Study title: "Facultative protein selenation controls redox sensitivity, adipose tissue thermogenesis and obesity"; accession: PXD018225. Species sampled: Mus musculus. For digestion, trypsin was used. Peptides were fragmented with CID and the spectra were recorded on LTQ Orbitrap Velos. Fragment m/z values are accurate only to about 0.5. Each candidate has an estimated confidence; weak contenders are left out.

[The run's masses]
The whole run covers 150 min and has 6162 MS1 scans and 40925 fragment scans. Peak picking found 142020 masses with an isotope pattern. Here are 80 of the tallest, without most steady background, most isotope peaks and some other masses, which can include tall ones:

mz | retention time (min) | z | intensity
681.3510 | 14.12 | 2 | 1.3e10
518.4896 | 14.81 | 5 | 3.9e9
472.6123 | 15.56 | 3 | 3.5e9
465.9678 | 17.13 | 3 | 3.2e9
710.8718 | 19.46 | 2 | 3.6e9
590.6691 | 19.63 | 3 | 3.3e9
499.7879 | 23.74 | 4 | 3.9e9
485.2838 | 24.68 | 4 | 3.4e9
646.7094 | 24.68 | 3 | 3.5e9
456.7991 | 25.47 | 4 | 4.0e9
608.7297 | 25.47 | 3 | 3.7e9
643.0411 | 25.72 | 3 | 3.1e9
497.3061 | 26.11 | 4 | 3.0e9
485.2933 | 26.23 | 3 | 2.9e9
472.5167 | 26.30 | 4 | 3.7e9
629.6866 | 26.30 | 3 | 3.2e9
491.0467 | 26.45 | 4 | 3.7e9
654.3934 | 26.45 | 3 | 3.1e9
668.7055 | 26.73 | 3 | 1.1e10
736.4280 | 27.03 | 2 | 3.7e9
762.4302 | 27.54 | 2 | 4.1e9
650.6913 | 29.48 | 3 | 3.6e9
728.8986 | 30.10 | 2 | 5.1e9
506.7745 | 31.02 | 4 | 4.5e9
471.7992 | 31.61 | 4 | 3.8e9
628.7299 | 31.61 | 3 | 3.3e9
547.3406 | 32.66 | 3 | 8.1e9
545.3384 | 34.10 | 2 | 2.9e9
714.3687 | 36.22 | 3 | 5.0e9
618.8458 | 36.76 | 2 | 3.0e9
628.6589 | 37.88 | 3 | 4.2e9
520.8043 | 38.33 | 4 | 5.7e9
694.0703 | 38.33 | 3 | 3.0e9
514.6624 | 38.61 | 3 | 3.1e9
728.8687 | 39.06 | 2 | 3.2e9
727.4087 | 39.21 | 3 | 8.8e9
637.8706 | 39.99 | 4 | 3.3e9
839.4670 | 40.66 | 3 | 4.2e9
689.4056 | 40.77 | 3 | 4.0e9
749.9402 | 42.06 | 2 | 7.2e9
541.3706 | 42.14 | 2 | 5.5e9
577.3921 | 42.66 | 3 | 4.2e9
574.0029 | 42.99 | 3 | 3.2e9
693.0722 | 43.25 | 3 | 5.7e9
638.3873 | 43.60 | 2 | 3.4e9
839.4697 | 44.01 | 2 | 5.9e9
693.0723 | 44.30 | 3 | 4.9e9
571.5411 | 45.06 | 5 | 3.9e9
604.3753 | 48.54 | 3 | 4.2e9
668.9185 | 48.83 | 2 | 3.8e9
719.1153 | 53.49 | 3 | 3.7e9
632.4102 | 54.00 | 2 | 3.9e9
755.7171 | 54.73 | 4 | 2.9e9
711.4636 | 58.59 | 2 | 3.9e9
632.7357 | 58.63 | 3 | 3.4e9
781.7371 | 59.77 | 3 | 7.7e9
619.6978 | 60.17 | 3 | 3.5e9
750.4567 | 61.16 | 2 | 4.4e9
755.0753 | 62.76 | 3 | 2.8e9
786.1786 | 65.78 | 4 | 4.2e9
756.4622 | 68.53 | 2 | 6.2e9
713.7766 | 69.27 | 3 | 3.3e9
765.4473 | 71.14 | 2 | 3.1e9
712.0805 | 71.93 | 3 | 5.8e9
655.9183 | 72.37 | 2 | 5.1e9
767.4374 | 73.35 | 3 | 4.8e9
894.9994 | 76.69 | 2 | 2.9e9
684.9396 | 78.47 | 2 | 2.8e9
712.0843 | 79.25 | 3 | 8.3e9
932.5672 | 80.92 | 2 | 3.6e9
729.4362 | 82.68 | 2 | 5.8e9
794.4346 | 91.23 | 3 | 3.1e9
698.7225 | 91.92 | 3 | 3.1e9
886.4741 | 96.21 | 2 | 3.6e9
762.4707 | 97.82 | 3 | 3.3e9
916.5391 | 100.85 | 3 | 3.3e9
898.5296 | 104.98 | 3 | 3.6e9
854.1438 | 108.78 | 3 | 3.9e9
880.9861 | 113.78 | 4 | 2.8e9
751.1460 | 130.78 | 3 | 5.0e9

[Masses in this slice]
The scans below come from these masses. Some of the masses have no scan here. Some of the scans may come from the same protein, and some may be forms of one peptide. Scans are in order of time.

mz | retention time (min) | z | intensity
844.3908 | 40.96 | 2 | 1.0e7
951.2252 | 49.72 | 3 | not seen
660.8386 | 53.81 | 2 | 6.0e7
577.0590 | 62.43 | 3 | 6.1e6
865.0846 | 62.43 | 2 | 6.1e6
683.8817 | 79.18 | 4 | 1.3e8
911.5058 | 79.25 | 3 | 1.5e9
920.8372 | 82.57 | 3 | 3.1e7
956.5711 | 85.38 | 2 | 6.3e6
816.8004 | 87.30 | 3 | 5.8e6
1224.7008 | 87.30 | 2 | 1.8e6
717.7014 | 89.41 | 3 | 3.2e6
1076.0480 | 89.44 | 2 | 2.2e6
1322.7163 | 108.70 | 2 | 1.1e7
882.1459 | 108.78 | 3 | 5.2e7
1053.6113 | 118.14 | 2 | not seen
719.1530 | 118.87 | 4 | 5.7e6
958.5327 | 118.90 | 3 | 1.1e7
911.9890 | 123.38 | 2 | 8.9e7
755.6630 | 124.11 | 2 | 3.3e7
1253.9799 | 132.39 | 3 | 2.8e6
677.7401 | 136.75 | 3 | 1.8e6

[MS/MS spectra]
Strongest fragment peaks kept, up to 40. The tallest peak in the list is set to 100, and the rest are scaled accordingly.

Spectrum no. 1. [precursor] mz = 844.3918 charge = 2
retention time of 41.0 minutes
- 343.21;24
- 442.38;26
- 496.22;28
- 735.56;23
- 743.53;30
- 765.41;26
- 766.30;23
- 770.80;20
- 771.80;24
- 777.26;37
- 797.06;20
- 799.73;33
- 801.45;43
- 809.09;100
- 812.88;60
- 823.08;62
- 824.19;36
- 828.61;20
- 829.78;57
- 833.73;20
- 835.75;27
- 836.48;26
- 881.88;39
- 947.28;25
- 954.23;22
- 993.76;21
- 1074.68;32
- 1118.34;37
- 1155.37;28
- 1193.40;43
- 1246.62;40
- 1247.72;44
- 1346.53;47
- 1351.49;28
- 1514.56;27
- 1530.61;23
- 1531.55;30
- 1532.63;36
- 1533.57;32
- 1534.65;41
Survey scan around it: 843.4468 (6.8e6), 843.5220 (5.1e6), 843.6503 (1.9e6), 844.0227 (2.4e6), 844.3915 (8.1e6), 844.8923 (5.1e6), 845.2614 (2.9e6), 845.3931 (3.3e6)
First choice: [+229.1629]-LC[+125.0477]YTC[+125.0477]ESAYR
Confidence: highly likely, 90%
Peaks accounted for:
- 343.21;24 [b1]
- 442.38;26 [none]
- 496.22;28 [y4]
- 735.56;23 [none]
- 743.53;30 [none]
- 765.41;26 [none]
- 766.30;23 [none]
- 770.80;20 [none]
- 771.80;24 [none]
- 777.26;37 [none]
- 797.06;20 [none]
- 799.73;33 [none]
- 801.45;43 [none]
- 809.09;100 [none]
- 812.88;60 [none]
- 823.08;62 [none]
- 824.19;36 [none]
- 828.61;20 [none]
- 829.78;57 [none]
- 833.73;20 [none]
- 835.75;27 [none]
- 836.48;26 [none]
- 881.88;39 [none]
- 947.28;25 [none]
- 954.23;22 [y7]
- 993.76;21 [none]
- 1074.68;32 [none]
- 1118.34;37 [none]
- 1155.37;28 [none]
- 1193.40;43 [none]
- 1246.62;40 [none]
- 1247.72;44 [none]
- 1346.53;47 [none]
- 1351.49;28 [none]
- 1514.56;27 [none]
- 1530.61;23 [none]
- 1531.55;30 [none]
- 1532.63;36 [none]
- 1533.57;32 [none]
- 1534.65;41 [none]

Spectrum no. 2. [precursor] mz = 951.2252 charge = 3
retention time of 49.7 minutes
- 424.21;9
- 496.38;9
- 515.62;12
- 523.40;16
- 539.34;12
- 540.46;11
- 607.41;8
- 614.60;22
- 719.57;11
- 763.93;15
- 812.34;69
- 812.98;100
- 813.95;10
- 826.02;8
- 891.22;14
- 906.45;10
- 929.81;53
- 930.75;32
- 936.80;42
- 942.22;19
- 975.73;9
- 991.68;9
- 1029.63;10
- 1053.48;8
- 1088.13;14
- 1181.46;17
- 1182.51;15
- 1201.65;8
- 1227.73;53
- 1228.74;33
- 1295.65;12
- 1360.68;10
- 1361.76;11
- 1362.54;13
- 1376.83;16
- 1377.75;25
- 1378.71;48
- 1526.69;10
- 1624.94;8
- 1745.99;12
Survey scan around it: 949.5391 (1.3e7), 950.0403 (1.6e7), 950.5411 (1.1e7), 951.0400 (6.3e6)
First choice: [+229.1629]-K[+229.1629]SLNQPTPPPMPILSQSEAK[+229.1629] isolated at M+1
Confidence: about even, 45%
Peaks accounted for:
- 424.21;9 [none]
- 496.38;9 [y7 2+]
- 515.62;12 [b5 2+]
- 523.40;16 [none]
- 539.34;12 [none]
- 540.46;11 [none]
- 607.41;8 [none]
- 614.60;22 [b7 2+]
- 719.57;11 [none]
- 763.93;15 [y12 2+]
- 812.34;69 [y13 2+]
- 812.98;100 [none]
- 813.95;10 [none]
- 826.02;8 [none]
- 891.22;14 [none]
- 906.45;10 [none]
- 929.81;53 [none]
- 930.75;32 [none]
- 936.80;42 [none]
- 942.22;19 [none]
- 975.73;9 [y16 2+]
- 991.68;9 [y7]
- 1029.63;10 [b5]
- 1053.48;8 [none]
- 1088.13;14 [none]
- 1181.46;17 [none]
- 1182.51;15 [none]
- 1201.65;8 [y9]
- 1227.73;53 [b7]
- 1228.74;33 [b7 isotope]
- 1295.65;12 [none]
- 1360.68;10 [none]
- 1361.76;11 [none]
- 1362.54;13 [none]
- 1376.83;16 [none]
- 1377.75;25 [none]
- 1378.71;48 [none]
- 1526.69;10 [y12]
- 1624.94;8 [none]
- 1745.99;12 [none]

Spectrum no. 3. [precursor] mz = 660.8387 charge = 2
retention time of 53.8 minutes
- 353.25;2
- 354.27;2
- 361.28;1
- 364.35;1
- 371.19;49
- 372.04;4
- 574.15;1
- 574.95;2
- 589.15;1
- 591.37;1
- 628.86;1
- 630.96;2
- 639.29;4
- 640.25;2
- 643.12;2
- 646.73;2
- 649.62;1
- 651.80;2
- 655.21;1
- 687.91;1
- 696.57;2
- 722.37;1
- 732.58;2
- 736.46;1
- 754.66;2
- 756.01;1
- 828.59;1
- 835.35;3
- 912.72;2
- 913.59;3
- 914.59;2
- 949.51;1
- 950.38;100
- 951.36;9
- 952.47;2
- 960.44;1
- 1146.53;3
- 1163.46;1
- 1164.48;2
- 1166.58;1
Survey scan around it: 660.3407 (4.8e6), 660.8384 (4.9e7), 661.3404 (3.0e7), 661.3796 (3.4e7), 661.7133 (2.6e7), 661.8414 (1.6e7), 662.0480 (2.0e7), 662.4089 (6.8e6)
First choice: [+229.1629]-MC[+125.0477]FVDPVR
Confidence: almost certain, 99%
Peaks accounted for:
- 353.25;2 [y3-H2O]
- 354.27;2 [y3-NH3]
- 361.28;1 [none]
- 364.35;1 [none]
- 371.19;49 [y3]
- 372.04;4 [y3 isotope]
- 574.15;1 [none]
- 574.95;2 [none]
- 589.15;1 [none]
- 591.37;1 [none]
- 628.86;1 [none]
- 630.96;2 [none]
- 639.29;4 [none]
- 640.25;2 [none]
- 643.12;2 [none]
- 646.73;2 [none]
- 649.62;1 [none]
- 651.80;2 [none]
- 655.21;1 [none]
- 687.91;1 [none]
- 696.57;2 [none]
- 722.37;1 [none]
- 732.58;2 [none]
- 736.46;1 [none]
- 754.66;2 [none]
- 756.01;1 [none]
- 828.59;1 [none]
- 835.35;3 [b4]
- 912.72;2 [none]
- 913.59;3 [none]
- 914.59;2 [none]
- 949.51;1 [none]
- 950.38;100 [b5]
- 951.36;9 [b5 isotope]
- 952.47;2 [none]
- 960.44;1 [none]
- 1146.53;3 [b7]
- 1163.46;1 [none]
- 1164.48;2 [none]
- 1166.58;1 [none]

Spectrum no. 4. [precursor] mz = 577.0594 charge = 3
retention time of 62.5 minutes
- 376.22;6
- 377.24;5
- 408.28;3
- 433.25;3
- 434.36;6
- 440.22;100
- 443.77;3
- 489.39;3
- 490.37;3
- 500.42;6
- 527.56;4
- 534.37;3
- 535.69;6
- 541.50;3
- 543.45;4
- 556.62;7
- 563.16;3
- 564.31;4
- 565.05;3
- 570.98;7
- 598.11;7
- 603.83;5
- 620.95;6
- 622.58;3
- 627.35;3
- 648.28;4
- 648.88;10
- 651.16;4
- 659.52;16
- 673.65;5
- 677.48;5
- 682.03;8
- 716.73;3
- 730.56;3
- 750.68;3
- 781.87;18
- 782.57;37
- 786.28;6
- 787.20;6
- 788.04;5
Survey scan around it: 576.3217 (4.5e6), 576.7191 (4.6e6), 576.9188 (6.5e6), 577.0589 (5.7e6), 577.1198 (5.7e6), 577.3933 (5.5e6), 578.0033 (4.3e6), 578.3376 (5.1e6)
First choice: [+229.1629]-VK[+229.1629]EALAGLLK[+229.1629]
Confidence: almost certain, 99%
Peaks accounted for:
- 376.22;6 [y1]
- 377.24;5 [none]
- 408.28;3 [none]
- 433.25;3 [none]
- 434.36;6 [none]
- 440.22;100 [none]
- 443.77;3 [none]
- 489.39;3 [y2]
- 490.37;3 [none]
- 500.42;6 [none]
- 527.56;4 [none]
- 534.37;3 [none]
- 535.69;6 [none]
- 541.50;3 [none]
- 543.45;4 [none]
- 556.62;7 [none]
- 563.16;3 [none]
- 564.31;4 [none]
- 565.05;3 [none]
- 570.98;7 [none]
- 598.11;7 [none]
- 603.83;5 [none]
- 620.95;6 [none]
- 622.58;3 [none]
- 627.35;3 [none]
- 648.28;4 [none]
- 648.88;10 [none]
- 651.16;4 [none]
- 659.52;16 [y4]
- 673.65;5 [none]
- 677.48;5 [none]
- 682.03;8 [none]
- 716.73;3 [none]
- 730.56;3 [y5]
- 750.68;3 [none]
- 781.87;18 [none]
- 782.57;37 [none]
- 786.28;6 [none]
- 787.20;6 [none]
- 788.04;5 [none]

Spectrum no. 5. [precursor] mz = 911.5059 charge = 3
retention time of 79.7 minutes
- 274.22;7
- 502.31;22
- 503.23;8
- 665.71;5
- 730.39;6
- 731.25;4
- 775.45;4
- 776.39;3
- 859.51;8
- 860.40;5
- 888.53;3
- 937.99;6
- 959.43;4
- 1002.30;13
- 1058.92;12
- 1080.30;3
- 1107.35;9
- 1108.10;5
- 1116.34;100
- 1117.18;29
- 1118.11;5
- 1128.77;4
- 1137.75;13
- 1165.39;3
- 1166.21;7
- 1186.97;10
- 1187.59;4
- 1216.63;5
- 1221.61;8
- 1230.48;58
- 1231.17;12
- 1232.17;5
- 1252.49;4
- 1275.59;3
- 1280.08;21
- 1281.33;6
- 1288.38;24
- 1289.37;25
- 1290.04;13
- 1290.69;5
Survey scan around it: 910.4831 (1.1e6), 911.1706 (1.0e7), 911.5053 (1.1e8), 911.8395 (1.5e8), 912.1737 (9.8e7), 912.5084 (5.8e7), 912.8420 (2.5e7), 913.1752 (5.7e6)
First choice: [+229.1629]-MVNSNLASVEELK[+229.1629]EIDVEVR
Confidence: almost certain, 99%
Peaks accounted for:
- 274.22;7 [y2]
- 502.31;22 [y4]
- 503.23;8 [y4 isotope]
- 665.71;5 [y9 2+]
- 730.39;6 [y6]
- 731.25;4 [y6 isotope]
- 775.45;4 [b5]
- 776.39;3 [none]
- 859.51;8 [y7]
- 860.40;5 [y7 isotope]
- 888.53;3 [b6]
- 937.99;6 [none]
- 959.43;4 [b7]
- 1002.30;13 [b14 2+]
- 1058.92;12 [b15 2+]
- 1080.30;3 [y17 2+]
- 1107.35;9 [b16-H2O 2+]
- 1108.10;5 [none]
- 1116.34;100 [b16 2+]
- 1117.18;29 [none]
- 1118.11;5 [none]
- 1128.77;4 [none]
- 1137.75;13 [none]
- 1165.39;3 [none]
- 1166.21;7 [none]
- 1186.97;10 [y19 2+]
- 1187.59;4 [none]
- 1216.63;5 [y8]
- 1221.61;8 [b18-H2O 2+ or b18-NH3 2+]
- 1230.48;58 [b18 2+]
- 1231.17;12 [none]
- 1232.17;5 [none]
- 1252.49;4 [none]
- 1275.59;3 [none]
- 1280.08;21 [b19 2+]
- 1281.33;6 [none]
- 1288.38;24 [none]
- 1289.37;25 [none]
- 1290.04;13 [none]
- 1290.69;5 [none]

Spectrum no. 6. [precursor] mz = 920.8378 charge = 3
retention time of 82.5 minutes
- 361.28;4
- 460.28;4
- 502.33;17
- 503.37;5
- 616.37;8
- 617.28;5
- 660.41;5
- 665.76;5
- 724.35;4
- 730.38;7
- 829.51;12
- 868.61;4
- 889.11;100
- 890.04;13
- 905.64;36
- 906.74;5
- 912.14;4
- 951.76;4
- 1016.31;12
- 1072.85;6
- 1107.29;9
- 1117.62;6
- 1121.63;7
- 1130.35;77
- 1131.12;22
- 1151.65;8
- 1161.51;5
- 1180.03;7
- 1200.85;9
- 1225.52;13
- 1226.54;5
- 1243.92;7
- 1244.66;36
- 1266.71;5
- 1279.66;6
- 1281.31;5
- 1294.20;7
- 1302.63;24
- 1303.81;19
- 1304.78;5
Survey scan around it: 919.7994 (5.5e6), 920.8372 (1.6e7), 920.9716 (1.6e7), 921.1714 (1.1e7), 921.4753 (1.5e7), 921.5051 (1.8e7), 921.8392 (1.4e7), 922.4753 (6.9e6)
First choice: [+229.1629]-MVNS[+27.9949]NLASVEELK[+229.1629]EIDVEVR
Confidence: about even, 45%
Next best: [+229.1629]-MVNSNLAS[+27.9949]VEELK[+229.1629]EIDVEVR (about even, 40%)
Localization is not certain.
Peaks accounted for, assuming the first:
- 361.28;4 [b1]
- 460.28;4 [b2]
- 502.33;17 [y4]
- 503.37;5 [y4 isotope]
- 616.37;8 [none]
- 617.28;5 [none]
- 660.41;5 [none]
- 665.76;5 [none]
- 724.35;4 [none]
- 730.38;7 [y6]
- 829.51;12 [none]
- 868.61;4 [none]
- 889.11;100 [none]
- 890.04;13 [none]
- 905.64;36 [none]
- 906.74;5 [none]
- 912.14;4 [none]
- 951.76;4 [b13 2+]
- 1016.31;12 [b14 2+]
- 1072.85;6 [b15 2+]
- 1107.29;9 [none]
- 1117.62;6 [none]
- 1121.63;7 [none]
- 1130.35;77 [b16 2+]
- 1131.12;22 [none]
- 1151.65;8 [none]
- 1161.51;5 [none]
- 1180.03;7 [none]
- 1200.85;9 [y19 2+]
- 1225.52;13 [none]
- 1226.54;5 [none]
- 1243.92;7 [none]
- 1244.66;36 [none]
- 1266.71;5 [none]
- 1279.66;6 [none]
- 1281.31;5 [none]
- 1294.20;7 [none]
- 1302.63;24 [b10]
- 1303.81;19 [b10 isotope]
- 1304.78;5 [none]

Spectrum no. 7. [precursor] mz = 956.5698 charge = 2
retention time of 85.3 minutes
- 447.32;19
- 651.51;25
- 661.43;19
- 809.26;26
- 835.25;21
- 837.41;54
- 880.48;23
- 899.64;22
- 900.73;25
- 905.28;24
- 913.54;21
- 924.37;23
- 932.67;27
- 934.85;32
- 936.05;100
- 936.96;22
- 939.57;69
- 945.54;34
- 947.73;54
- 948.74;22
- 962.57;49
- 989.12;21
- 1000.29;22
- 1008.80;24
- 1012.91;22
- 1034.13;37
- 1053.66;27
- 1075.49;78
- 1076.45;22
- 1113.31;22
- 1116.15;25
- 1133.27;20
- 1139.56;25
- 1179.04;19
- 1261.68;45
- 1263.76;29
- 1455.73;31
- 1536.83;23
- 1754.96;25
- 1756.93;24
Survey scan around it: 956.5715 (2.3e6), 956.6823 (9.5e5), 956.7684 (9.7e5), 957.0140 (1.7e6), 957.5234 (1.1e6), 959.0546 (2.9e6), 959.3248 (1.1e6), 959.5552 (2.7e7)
First choice: [+229.1629]-NLGHWLGMITLAK[+229.1629]
Confidence: almost certain, 99%
Peaks accounted for:
- 447.32;19 [y2]
- 651.51;25 [b4]
- 661.43;19 [y4]
- 809.26;26 [none]
- 835.25;21 [none]
- 837.41;54 [b5]
- 880.48;23 [none]
- 899.64;22 [none]
- 900.73;25 [none]
- 905.28;24 [none]
- 913.54;21 [none]
- 924.37;23 [none]
- 932.67;27 [none]
- 934.85;32 [none]
- 936.05;100 [none]
- 936.96;22 [none]
- 939.57;69 [none]
- 945.54;34 [y7-NH3]
- 947.73;54 [p-H2O 2+]
- 948.74;22 [none]
- 962.57;49 [y7]
- 989.12;21 [none]
- 1000.29;22 [none]
- 1008.80;24 [none]
- 1012.91;22 [none]
- 1034.13;37 [none]
- 1053.66;27 [none]
- 1075.49;78 [y8]
- 1076.45;22 [y8 isotope]
- 1113.31;22 [none]
- 1116.15;25 [none]
- 1133.27;20 [none]
- 1139.56;25 [none]
- 1179.04;19 [none]
- 1261.68;45 [y9]
- 1263.76;29 [none]
- 1455.73;31 [y11]
- 1536.83;23 [b12]
- 1754.96;25 [none]
- 1756.93;24 [none]

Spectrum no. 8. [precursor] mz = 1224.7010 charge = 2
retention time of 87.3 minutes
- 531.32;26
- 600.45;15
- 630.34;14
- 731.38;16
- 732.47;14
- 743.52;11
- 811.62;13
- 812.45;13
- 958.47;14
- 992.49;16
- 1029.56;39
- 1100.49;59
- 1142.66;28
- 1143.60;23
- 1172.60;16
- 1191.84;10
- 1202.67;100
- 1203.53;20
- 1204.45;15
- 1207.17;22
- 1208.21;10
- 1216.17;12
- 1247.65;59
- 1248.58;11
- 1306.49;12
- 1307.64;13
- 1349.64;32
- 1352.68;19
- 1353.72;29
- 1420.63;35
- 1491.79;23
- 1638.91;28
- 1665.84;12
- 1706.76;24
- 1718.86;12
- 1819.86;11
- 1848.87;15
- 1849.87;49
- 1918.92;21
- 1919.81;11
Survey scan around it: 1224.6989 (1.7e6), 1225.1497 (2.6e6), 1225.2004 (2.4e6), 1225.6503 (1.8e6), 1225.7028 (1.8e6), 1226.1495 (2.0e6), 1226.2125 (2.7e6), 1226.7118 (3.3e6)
First choice: [+229.1629]-LVGTPNPSTPLPNTVPQFIAR
Confidence: highly likely, 90%
Peaks accounted for:
- 531.32;26 [none]
- 600.45;15 [b4]
- 630.34;14 [none]
- 731.38;16 [y6]
- 732.47;14 [none]
- 743.52;11 [none]
- 811.62;13 [b6]
- 812.45;13 [none]
- 958.47;14 [none]
- 992.49;16 [none]
- 1029.56;39 [none]
- 1100.49;59 [none]
- 1142.66;28 [y10]
- 1143.60;23 [y10 isotope]
- 1172.60;16 [none]
- 1191.84;10 [none]
- 1202.67;100 [none]
- 1203.53;20 [none]
- 1204.45;15 [none]
- 1207.17;22 [none]
- 1208.21;10 [none]
- 1216.17;12 [none]
- 1247.65;59 [none]
- 1248.58;11 [none]
- 1306.49;12 [b11]
- 1307.64;13 [b11 isotope]
- 1349.64;32 [none]
- 1352.68;19 [y12]
- 1353.72;29 [none]
- 1420.63;35 [none]
- 1491.79;23 [none]
- 1638.91;28 [none]
- 1665.84;12 [none]
- 1706.76;24 [none]
- 1718.86;12 [none]
- 1819.86;11 [none]
- 1848.87;15 [y17]
- 1849.87;49 [none]
- 1918.92;21 [none]
- 1919.81;11 [none]

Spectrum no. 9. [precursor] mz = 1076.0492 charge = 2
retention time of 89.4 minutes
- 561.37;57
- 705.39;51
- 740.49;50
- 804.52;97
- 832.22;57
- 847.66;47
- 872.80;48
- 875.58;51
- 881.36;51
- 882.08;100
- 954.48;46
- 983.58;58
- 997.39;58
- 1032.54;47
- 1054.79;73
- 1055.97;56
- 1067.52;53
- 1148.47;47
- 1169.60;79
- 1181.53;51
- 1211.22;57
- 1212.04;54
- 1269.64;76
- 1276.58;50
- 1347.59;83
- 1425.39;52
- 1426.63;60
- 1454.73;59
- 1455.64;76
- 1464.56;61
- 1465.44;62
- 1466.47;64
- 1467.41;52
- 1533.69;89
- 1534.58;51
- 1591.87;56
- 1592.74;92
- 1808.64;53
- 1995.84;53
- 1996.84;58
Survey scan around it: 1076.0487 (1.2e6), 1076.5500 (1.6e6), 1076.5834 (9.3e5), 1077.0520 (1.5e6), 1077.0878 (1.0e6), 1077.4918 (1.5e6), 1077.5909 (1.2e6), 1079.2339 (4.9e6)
First choice: [+229.1629]-LFQSVAQC[+125.0477]C[+125.0477]MGQK[+229.1629]
Confidence: almost certain, 99%
Peaks accounted for:
- 561.37;57 [y3]
- 705.39;51 [b4]
- 740.49;50 [none]
- 804.52;97 [b5]
- 832.22;57 [none]
- 847.66;47 [none]
- 872.80;48 [none]
- 875.58;51 [b6]
- 881.36;51 [none]
- 882.08;100 [none]
- 954.48;46 [none]
- 983.58;58 [none]
- 997.39;58 [none]
- 1032.54;47 [none]
- 1054.79;73 [none]
- 1055.97;56 [none]
- 1067.52;53 [none]
- 1148.47;47 [y6]
- 1169.60;79 [none]
- 1181.53;51 [none]
- 1211.22;57 [none]
- 1212.04;54 [none]
- 1269.64;76 [none]
- 1276.58;50 [y7]
- 1347.59;83 [y8]
- 1425.39;52 [none]
- 1426.63;60 [none]
- 1454.73;59 [none]
- 1455.64;76 [none]
- 1464.56;61 [none]
- 1465.44;62 [none]
- 1466.47;64 [none]
- 1467.41;52 [none]
- 1533.69;89 [y10]
- 1534.58;51 [y10 isotope]
- 1591.87;56 [none]
- 1592.74;92 [none]
- 1808.64;53 [y12]
- 1995.84;53 [none]
- 1996.84;58 [none]

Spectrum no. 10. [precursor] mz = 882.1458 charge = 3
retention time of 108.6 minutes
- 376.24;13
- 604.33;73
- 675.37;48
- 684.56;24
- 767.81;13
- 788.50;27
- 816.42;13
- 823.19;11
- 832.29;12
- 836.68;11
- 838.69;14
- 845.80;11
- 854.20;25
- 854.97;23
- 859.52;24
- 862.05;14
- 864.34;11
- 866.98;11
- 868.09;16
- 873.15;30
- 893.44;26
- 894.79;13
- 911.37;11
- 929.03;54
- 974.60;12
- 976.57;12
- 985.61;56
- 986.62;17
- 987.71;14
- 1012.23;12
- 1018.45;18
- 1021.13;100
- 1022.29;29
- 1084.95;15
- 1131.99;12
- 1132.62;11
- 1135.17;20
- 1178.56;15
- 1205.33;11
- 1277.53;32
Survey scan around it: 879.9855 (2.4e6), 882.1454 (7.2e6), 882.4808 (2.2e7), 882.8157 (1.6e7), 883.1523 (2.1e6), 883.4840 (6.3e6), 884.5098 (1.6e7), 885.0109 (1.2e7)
First choice: NFYGGNGIVGAQVPLGAGIALAC[+125.0477]K[+229.1629]
Confidence: highly likely, 90%
Peaks accounted for:
- 376.24;13 [y1]
- 604.33;73 [y2]
- 675.37;48 [y3]
- 684.56;24 [y11 2+]
- 767.81;13 [none]
- 788.50;27 [y4]
- 816.42;13 [none]
- 823.19;11 [none]
- 832.29;12 [none]
- 836.68;11 [none]
- 838.69;14 [none]
- 845.80;11 [none]
- 854.20;25 [none]
- 854.97;23 [none]
- 859.52;24 [y5]
- 862.05;14 [y15 2+]
- 864.34;11 [none]
- 866.98;11 [none]
- 868.09;16 [none]
- 873.15;30 [none]
- 893.44;26 [b19 2+]
- 894.79;13 [none]
- 911.37;11 [none]
- 929.03;54 [b20 2+]
- 974.60;12 [none]
- 976.57;12 [b21-H2O 2+]
- 985.61;56 [b21 2+]
- 986.62;17 [none]
- 987.71;14 [none]
- 1012.23;12 [b22-H2O 2+]
- 1018.45;18 [none]
- 1021.13;100 [b22 2+]
- 1022.29;29 [none]
- 1084.95;15 [none]
- 1131.99;12 [none]
- 1132.62;11 [none]
- 1135.17;20 [b23 2+]
- 1178.56;15 [b12]
- 1205.33;11 [none]
- 1277.53;32 [b13]

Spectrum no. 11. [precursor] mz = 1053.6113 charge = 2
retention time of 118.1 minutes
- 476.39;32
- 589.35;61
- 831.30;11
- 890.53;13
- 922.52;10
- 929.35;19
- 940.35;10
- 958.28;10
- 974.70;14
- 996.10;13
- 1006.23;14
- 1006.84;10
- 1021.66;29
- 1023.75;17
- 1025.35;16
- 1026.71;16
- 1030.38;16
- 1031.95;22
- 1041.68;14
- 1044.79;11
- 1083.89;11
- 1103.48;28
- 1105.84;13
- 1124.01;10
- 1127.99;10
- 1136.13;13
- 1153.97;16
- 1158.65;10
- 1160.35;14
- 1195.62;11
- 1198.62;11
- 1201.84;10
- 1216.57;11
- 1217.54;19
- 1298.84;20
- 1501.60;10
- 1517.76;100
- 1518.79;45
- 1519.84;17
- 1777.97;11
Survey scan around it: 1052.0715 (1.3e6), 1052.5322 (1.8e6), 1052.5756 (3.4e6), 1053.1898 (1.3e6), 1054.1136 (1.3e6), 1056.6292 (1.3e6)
First choice: [+229.1629]-VFLPGFLSSNLYYK[+229.1629]
Confidence: highly likely, 90%
Peaks accounted for:
- 476.39;32 [b2]
- 589.35;61 [b3]
- 831.30;11 [none]
- 890.53;13 [b6]
- 922.52;10 [none]
- 929.35;19 [y5]
- 940.35;10 [none]
- 958.28;10 [none]
- 974.70;14 [none]
- 996.10;13 [none]
- 1006.23;14 [none]
- 1006.84;10 [none]
- 1021.66;29 [none]
- 1023.75;17 [none]
- 1025.35;16 [none]
- 1026.71;16 [none]
- 1030.38;16 [none]
- 1031.95;22 [none]
- 1041.68;14 [none]
- 1044.79;11 [p-H2O 2+]
- 1083.89;11 [none]
- 1103.48;28 [y7]
- 1105.84;13 [none]
- 1124.01;10 [none]
- 1127.99;10 [none]
- 1136.13;13 [none]
- 1153.97;16 [none]
- 1158.65;10 [none]
- 1160.35;14 [none]
- 1195.62;11 [none]
- 1198.62;11 [y8-H2O]
- 1201.84;10 [none]
- 1216.57;11 [y8]
- 1217.54;19 [none]
- 1298.84;20 [none]
- 1501.60;10 [none]
- 1517.76;100 [y11]
- 1518.79;45 [y11 isotope]
- 1519.84;17 [none]
- 1777.97;11 [y13]

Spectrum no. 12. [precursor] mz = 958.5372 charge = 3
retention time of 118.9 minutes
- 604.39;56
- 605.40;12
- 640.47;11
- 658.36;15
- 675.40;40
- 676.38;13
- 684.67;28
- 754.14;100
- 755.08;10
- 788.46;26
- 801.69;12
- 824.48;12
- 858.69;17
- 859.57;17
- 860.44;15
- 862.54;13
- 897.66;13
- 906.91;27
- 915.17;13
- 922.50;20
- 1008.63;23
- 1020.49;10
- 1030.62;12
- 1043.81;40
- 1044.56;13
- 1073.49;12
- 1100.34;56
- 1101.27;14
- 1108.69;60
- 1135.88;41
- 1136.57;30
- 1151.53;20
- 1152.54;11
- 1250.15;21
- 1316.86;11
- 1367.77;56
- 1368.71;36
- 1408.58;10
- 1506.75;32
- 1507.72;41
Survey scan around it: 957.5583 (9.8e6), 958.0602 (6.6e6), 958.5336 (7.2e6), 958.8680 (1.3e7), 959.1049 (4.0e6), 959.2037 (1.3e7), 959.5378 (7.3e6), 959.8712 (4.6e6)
Against scan 10, this peptide measures about 229.17 Da heavier. Shared peaks include scan 10's y2, y3, y4 and y11 2+. Moved by the same mass, divided by the ion's charge: that scan's b13 to 1506.75, b20 2+ to 1043.81, b21 2+ to 1100.34, b22 2+ to 1135.88, b23 2+ to 1250.15.
First choice: [+229.1629]-NFYGGNGIVGAQVPLGAGIALAC[+125.0477]K[+229.1629]
Confidence: highly likely, 90%
Peaks accounted for:
- 604.39;56 [y2]
- 605.40;12 [y2 isotope]
- 640.47;11 [b11 2+]
- 658.36;15 [y3-NH3]
- 675.40;40 [y3]
- 676.38;13 [y3 isotope]
- 684.67;28 [y11 2+]
- 754.14;100 [b13 2+]
- 755.08;10 [none]
- 788.46;26 [y4]
- 801.69;12 [none]
- 824.48;12 [none]
- 858.69;17 [none]
- 859.57;17 [none]
- 860.44;15 [none]
- 862.54;13 [none]
- 897.66;13 [none]
- 906.91;27 [none]
- 915.17;13 [none]
- 922.50;20 [b7-NH3]
- 1008.63;23 [none]
- 1020.49;10 [none]
- 1030.62;12 [none]
- 1043.81;40 [b20 2+]
- 1044.56;13 [none]
- 1073.49;12 [none]
- 1100.34;56 [b21 2+]
- 1101.27;14 [none]
- 1108.69;60 [none]
- 1135.88;41 [b22 2+]
- 1136.57;30 [none]
- 1151.53;20 [b9]
- 1152.54;11 [b9 isotope]
- 1250.15;21 [b23 2+]
- 1316.86;11 [none]
- 1367.77;56 [y11]
- 1368.71;36 [y11 isotope]
- 1408.58;10 [none]
- 1506.75;32 [b13]
- 1507.72;41 [none]

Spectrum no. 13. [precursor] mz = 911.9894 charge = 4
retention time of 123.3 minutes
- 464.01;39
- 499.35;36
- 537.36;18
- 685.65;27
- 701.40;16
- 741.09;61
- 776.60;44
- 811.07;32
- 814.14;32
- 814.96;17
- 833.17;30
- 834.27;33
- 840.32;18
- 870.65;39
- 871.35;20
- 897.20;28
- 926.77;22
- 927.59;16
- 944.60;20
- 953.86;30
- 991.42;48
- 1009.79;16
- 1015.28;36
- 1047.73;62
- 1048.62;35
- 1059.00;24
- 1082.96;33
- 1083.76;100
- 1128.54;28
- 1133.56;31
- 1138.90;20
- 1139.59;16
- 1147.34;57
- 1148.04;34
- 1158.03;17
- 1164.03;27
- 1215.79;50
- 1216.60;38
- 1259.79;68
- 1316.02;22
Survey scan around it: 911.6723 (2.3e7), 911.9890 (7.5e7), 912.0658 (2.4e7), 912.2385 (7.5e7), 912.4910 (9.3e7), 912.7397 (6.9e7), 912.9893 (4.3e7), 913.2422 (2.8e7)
First choice: none found

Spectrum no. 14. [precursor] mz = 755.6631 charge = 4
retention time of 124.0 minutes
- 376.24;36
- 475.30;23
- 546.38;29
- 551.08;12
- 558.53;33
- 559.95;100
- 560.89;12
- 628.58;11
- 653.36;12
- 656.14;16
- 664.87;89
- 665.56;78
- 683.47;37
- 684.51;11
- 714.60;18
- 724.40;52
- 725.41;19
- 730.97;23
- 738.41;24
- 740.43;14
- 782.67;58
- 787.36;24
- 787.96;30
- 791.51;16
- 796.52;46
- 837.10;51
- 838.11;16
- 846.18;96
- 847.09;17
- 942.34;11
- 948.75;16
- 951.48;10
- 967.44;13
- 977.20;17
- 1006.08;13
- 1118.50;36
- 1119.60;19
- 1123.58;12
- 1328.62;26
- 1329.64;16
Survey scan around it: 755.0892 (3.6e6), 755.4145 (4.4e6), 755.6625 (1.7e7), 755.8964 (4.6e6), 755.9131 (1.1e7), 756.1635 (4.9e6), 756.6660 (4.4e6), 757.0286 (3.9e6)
First choice: [+229.1629]-LFYAPTSGGPEELVPIPGNTNYAILR isolated at M+1
Confidence: highly likely, 90%
Peaks accounted for:
- 376.24;36 [none]
- 475.30;23 [none]
- 546.38;29 [none]
- 551.08;12 [none]
- 558.53;33 [none]
- 559.95;100 [y10 2+]
- 560.89;12 [none]
- 628.58;11 [none]
- 653.36;12 [b3]
- 656.14;16 [none]
- 664.87;89 [y12 2+]
- 665.56;78 [none]
- 683.47;37 [none]
- 684.51;11 [none]
- 714.60;18 [y13 2+]
- 724.40;52 [b4]
- 725.41;19 [b4 isotope]
- 730.97;23 [none]
- 738.41;24 [none]
- 740.43;14 [none]
- 782.67;58 [none]
- 787.36;24 [b13-H2O 2+]
- 787.96;30 [none]
- 791.51;16 [none]
- 796.52;46 [b13 2+]
- 837.10;51 [b14-H2O 2+]
- 838.11;16 [none]
- 846.18;96 [b14 2+]
- 847.09;17 [none]
- 942.34;11 [none]
- 948.75;16 [y17 2+]
- 951.48;10 [b16 2+]
- 967.44;13 [none]
- 977.20;17 [y18 2+]
- 1006.08;13 [none]
- 1118.50;36 [y10]
- 1119.60;19 [y10 isotope]
- 1123.58;12 [b9]
- 1328.62;26 [y12]
- 1329.64;16 [y12 isotope]

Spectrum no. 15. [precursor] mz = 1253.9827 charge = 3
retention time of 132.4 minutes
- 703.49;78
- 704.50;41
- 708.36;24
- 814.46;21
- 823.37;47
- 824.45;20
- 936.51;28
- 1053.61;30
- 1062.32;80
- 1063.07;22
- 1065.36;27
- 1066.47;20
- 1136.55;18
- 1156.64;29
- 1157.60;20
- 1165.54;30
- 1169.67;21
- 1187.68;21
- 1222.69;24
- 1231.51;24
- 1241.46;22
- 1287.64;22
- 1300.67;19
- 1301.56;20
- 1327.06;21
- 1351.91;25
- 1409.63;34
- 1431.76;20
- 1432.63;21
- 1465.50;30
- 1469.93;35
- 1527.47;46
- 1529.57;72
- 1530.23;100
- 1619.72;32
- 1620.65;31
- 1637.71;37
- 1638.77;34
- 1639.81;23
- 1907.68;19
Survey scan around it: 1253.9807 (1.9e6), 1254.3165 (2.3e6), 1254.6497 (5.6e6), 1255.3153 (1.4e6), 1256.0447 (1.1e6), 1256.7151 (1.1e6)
First choice: [+229.1629]-SLYDDIEAGETTLPGDAIHTMIENLQPETK[+229.1629]
Confidence: highly likely, 90%
Peaks accounted for:
- 703.49;78 [y4]
- 704.50;41 [y4 isotope]
- 708.36;24 [b4]
- 814.46;21 [y5-NH3]
- 823.37;47 [b5]
- 824.45;20 [b5 isotope]
- 936.51;28 [b6]
- 1053.61;30 [none]
- 1062.32;80 [y17 2+]
- 1063.07;22 [none]
- 1065.36;27 [b7]
- 1066.47;20 [b7 isotope]
- 1136.55;18 [b8]
- 1156.64;29 [none]
- 1157.60;20 [none]
- 1165.54;30 [b20 2+ or a9]
- 1169.67;21 [none]
- 1187.68;21 [y8]
- 1222.69;24 [none]
- 1231.51;24 [none]
- 1241.46;22 [none]
- 1287.64;22 [none]
- 1300.67;19 [y9]
- 1301.56;20 [y9 isotope]
- 1327.06;21 [none]
- 1351.91;25 [b23 2+]
- 1409.63;34 [none]
- 1431.76;20 [y10]
- 1432.63;21 [y10 isotope]
- 1465.50;30 [b25 2+]
- 1469.93;35 [none]
- 1527.47;46 [none]
- 1529.57;72 [b26 2+]
- 1530.23;100 [none]
- 1619.72;32 [b13-H2O]
- 1620.65;31 [b13-H2O isotope]
- 1637.71;37 [b13]
- 1638.77;34 [b13 isotope]
- 1639.81;23 [none]
- 1907.68;19 [none]

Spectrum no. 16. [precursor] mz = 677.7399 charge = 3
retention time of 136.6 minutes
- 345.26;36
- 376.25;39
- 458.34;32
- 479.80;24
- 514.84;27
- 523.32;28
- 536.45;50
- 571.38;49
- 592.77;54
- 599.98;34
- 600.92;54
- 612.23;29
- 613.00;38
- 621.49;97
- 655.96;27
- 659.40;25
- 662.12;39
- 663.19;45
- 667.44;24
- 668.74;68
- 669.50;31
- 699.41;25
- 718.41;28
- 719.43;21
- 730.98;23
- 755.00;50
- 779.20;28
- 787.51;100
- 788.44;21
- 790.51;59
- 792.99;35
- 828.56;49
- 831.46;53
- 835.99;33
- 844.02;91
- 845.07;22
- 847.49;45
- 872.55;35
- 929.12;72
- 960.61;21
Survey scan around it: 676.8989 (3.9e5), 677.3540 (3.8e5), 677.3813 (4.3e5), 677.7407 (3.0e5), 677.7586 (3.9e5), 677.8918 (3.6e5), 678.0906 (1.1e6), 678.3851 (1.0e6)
First choice: [+229.1629]-NFINLPIYQQLLGLR
Confidence: almost certain, 99%
Peaks accounted for:
- 345.26;36 [y3]
- 376.25;39 [none]
- 458.34;32 [y4]
- 479.80;24 [none]
- 514.84;27 [none]
- 523.32;28 [none]
- 536.45;50 [none]
- 571.38;49 [y5]
- 592.77;54 [none]
- 599.98;34 [none]
- 600.92;54 [y10 2+]
- 612.23;29 [none]
- 613.00;38 [none]
- 621.49;97 [none]
- 655.96;27 [none]
- 659.40;25 [none]
- 662.12;39 [none]
- 663.19;45 [none]
- 667.44;24 [none]
- 668.74;68 [none]
- 669.50;31 [none]
- 699.41;25 [y6]
- 718.41;28 [b4]
- 719.43;21 [none]
- 730.98;23 [b10 2+]
- 755.00;50 [none]
- 779.20;28 [none]
- 787.51;100 [b11 2+]
- 788.44;21 [none]
- 790.51;59 [none]
- 792.99;35 [none]
- 828.56;49 [none]
- 831.46;53 [b5]
- 835.99;33 [none]
- 844.02;91 [b12 2+]
- 845.07;22 [none]
- 847.49;45 [none]
- 872.55;35 [b13 2+]
- 929.12;72 [b14 2+]
- 960.61;21 [none]

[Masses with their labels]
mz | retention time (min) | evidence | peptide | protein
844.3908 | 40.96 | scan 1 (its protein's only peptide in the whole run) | [+229.1629]-LC[+125.0477]YTC[+125.0477]ESAYR | Zfyve27 (rests on one peptide)
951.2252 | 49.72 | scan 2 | [+229.1629]-K[+229.1629]SLNQPTPPPMPILSQSEAK[+229.1629] isolated at M+1 (only a guess) | Macf1, if the peptide is right
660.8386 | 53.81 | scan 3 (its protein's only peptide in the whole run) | [+229.1629]-MC[+125.0477]FVDPVR | Zfyve21 (rests on one peptide)
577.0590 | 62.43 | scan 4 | [+229.1629]-VK[+229.1629]EALAGLLK[+229.1629] | Macf1
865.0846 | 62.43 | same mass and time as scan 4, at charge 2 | [+229.1629]-VK[+229.1629]EALAGLLK[+229.1629] | Macf1
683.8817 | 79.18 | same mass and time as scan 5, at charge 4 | [+229.1629]-MVNSNLASVEELK[+229.1629]EIDVEVR | Pdha1
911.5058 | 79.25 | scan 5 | [+229.1629]-MVNSNLASVEELK[+229.1629]EIDVEVR | Pdha1
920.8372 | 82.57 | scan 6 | [+229.1629]-MVNS[+27.9949]NLASVEELK[+229.1629]EIDVEVR (site uncertain) | Pdha1
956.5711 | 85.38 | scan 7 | [+229.1629]-NLGHWLGMITLAK[+229.1629] | Cnot1
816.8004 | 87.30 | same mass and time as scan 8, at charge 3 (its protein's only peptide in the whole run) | [+229.1629]-LVGTPNPSTPLPNTVPQFIAR | Rbpms (rests on one peptide)
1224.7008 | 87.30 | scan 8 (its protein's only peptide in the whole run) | [+229.1629]-LVGTPNPSTPLPNTVPQFIAR | Rbpms (rests on one peptide)
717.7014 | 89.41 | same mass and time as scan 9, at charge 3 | [+229.1629]-LFQSVAQC[+125.0477]C[+125.0477]MGQK[+229.1629] | Cnot1
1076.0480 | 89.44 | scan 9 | [+229.1629]-LFQSVAQC[+125.0477]C[+125.0477]MGQK[+229.1629] | Cnot1
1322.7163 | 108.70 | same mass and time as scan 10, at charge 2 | NFYGGNGIVGAQVPLGAGIALAC[+125.0477]K[+229.1629] | Pdha1
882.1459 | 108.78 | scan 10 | NFYGGNGIVGAQVPLGAGIALAC[+125.0477]K[+229.1629] | Pdha1
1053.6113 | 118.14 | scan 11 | [+229.1629]-VFLPGFLSSNLYYK[+229.1629] | Akap10
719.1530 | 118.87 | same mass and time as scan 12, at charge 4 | [+229.1629]-NFYGGNGIVGAQVPLGAGIALAC[+125.0477]K[+229.1629] | Pdha1
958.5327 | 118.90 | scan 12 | [+229.1629]-NFYGGNGIVGAQVPLGAGIALAC[+125.0477]K[+229.1629] | Pdha1
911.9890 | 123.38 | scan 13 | unknown | -
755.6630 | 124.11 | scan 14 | [+229.1629]-LFYAPTSGGPEELVPIPGNTNYAILR isolated at M+1 | Col12a1
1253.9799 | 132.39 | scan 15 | [+229.1629]-SLYDDIEAGETTLPGDAIHTMIENLQPETK[+229.1629] | Col12a1
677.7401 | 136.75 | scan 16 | [+229.1629]-NFINLPIYQQLLGLR | Macf1

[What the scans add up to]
- Scans 4 and 16: 2 peptides of Microtubule-actin cross-linking factor 1, isoforms 1/2/3/4 (Macf1, Q9QXZ0). These scans cover residues 1607-1621 and 4489-4498 of its 7354 residues. Scan 2 may belong here too.
- Scans 5, 6, 10 and 12: 2 peptides of Pyruvate dehydrogenase E1 component subunit alpha, somatic form, mitochondrial (Pdha1, P35486). These scans cover residues 159-182 and 324-343 of its 390 residues.
- Scans 7 and 9: 2 peptides of CCR4-NOT transcription complex subunit 1 (Cnot1, Q6ZQ08). These scans cover residues 1193-1205 and 2351-2363 of its 2375 residues.
- Scans 14 and 15: 2 peptides of Collagen alpha-1(XII) chain (Col12a1, Q60847). These scans cover residues 941-970 and 1878-1903 of its 3120 residues.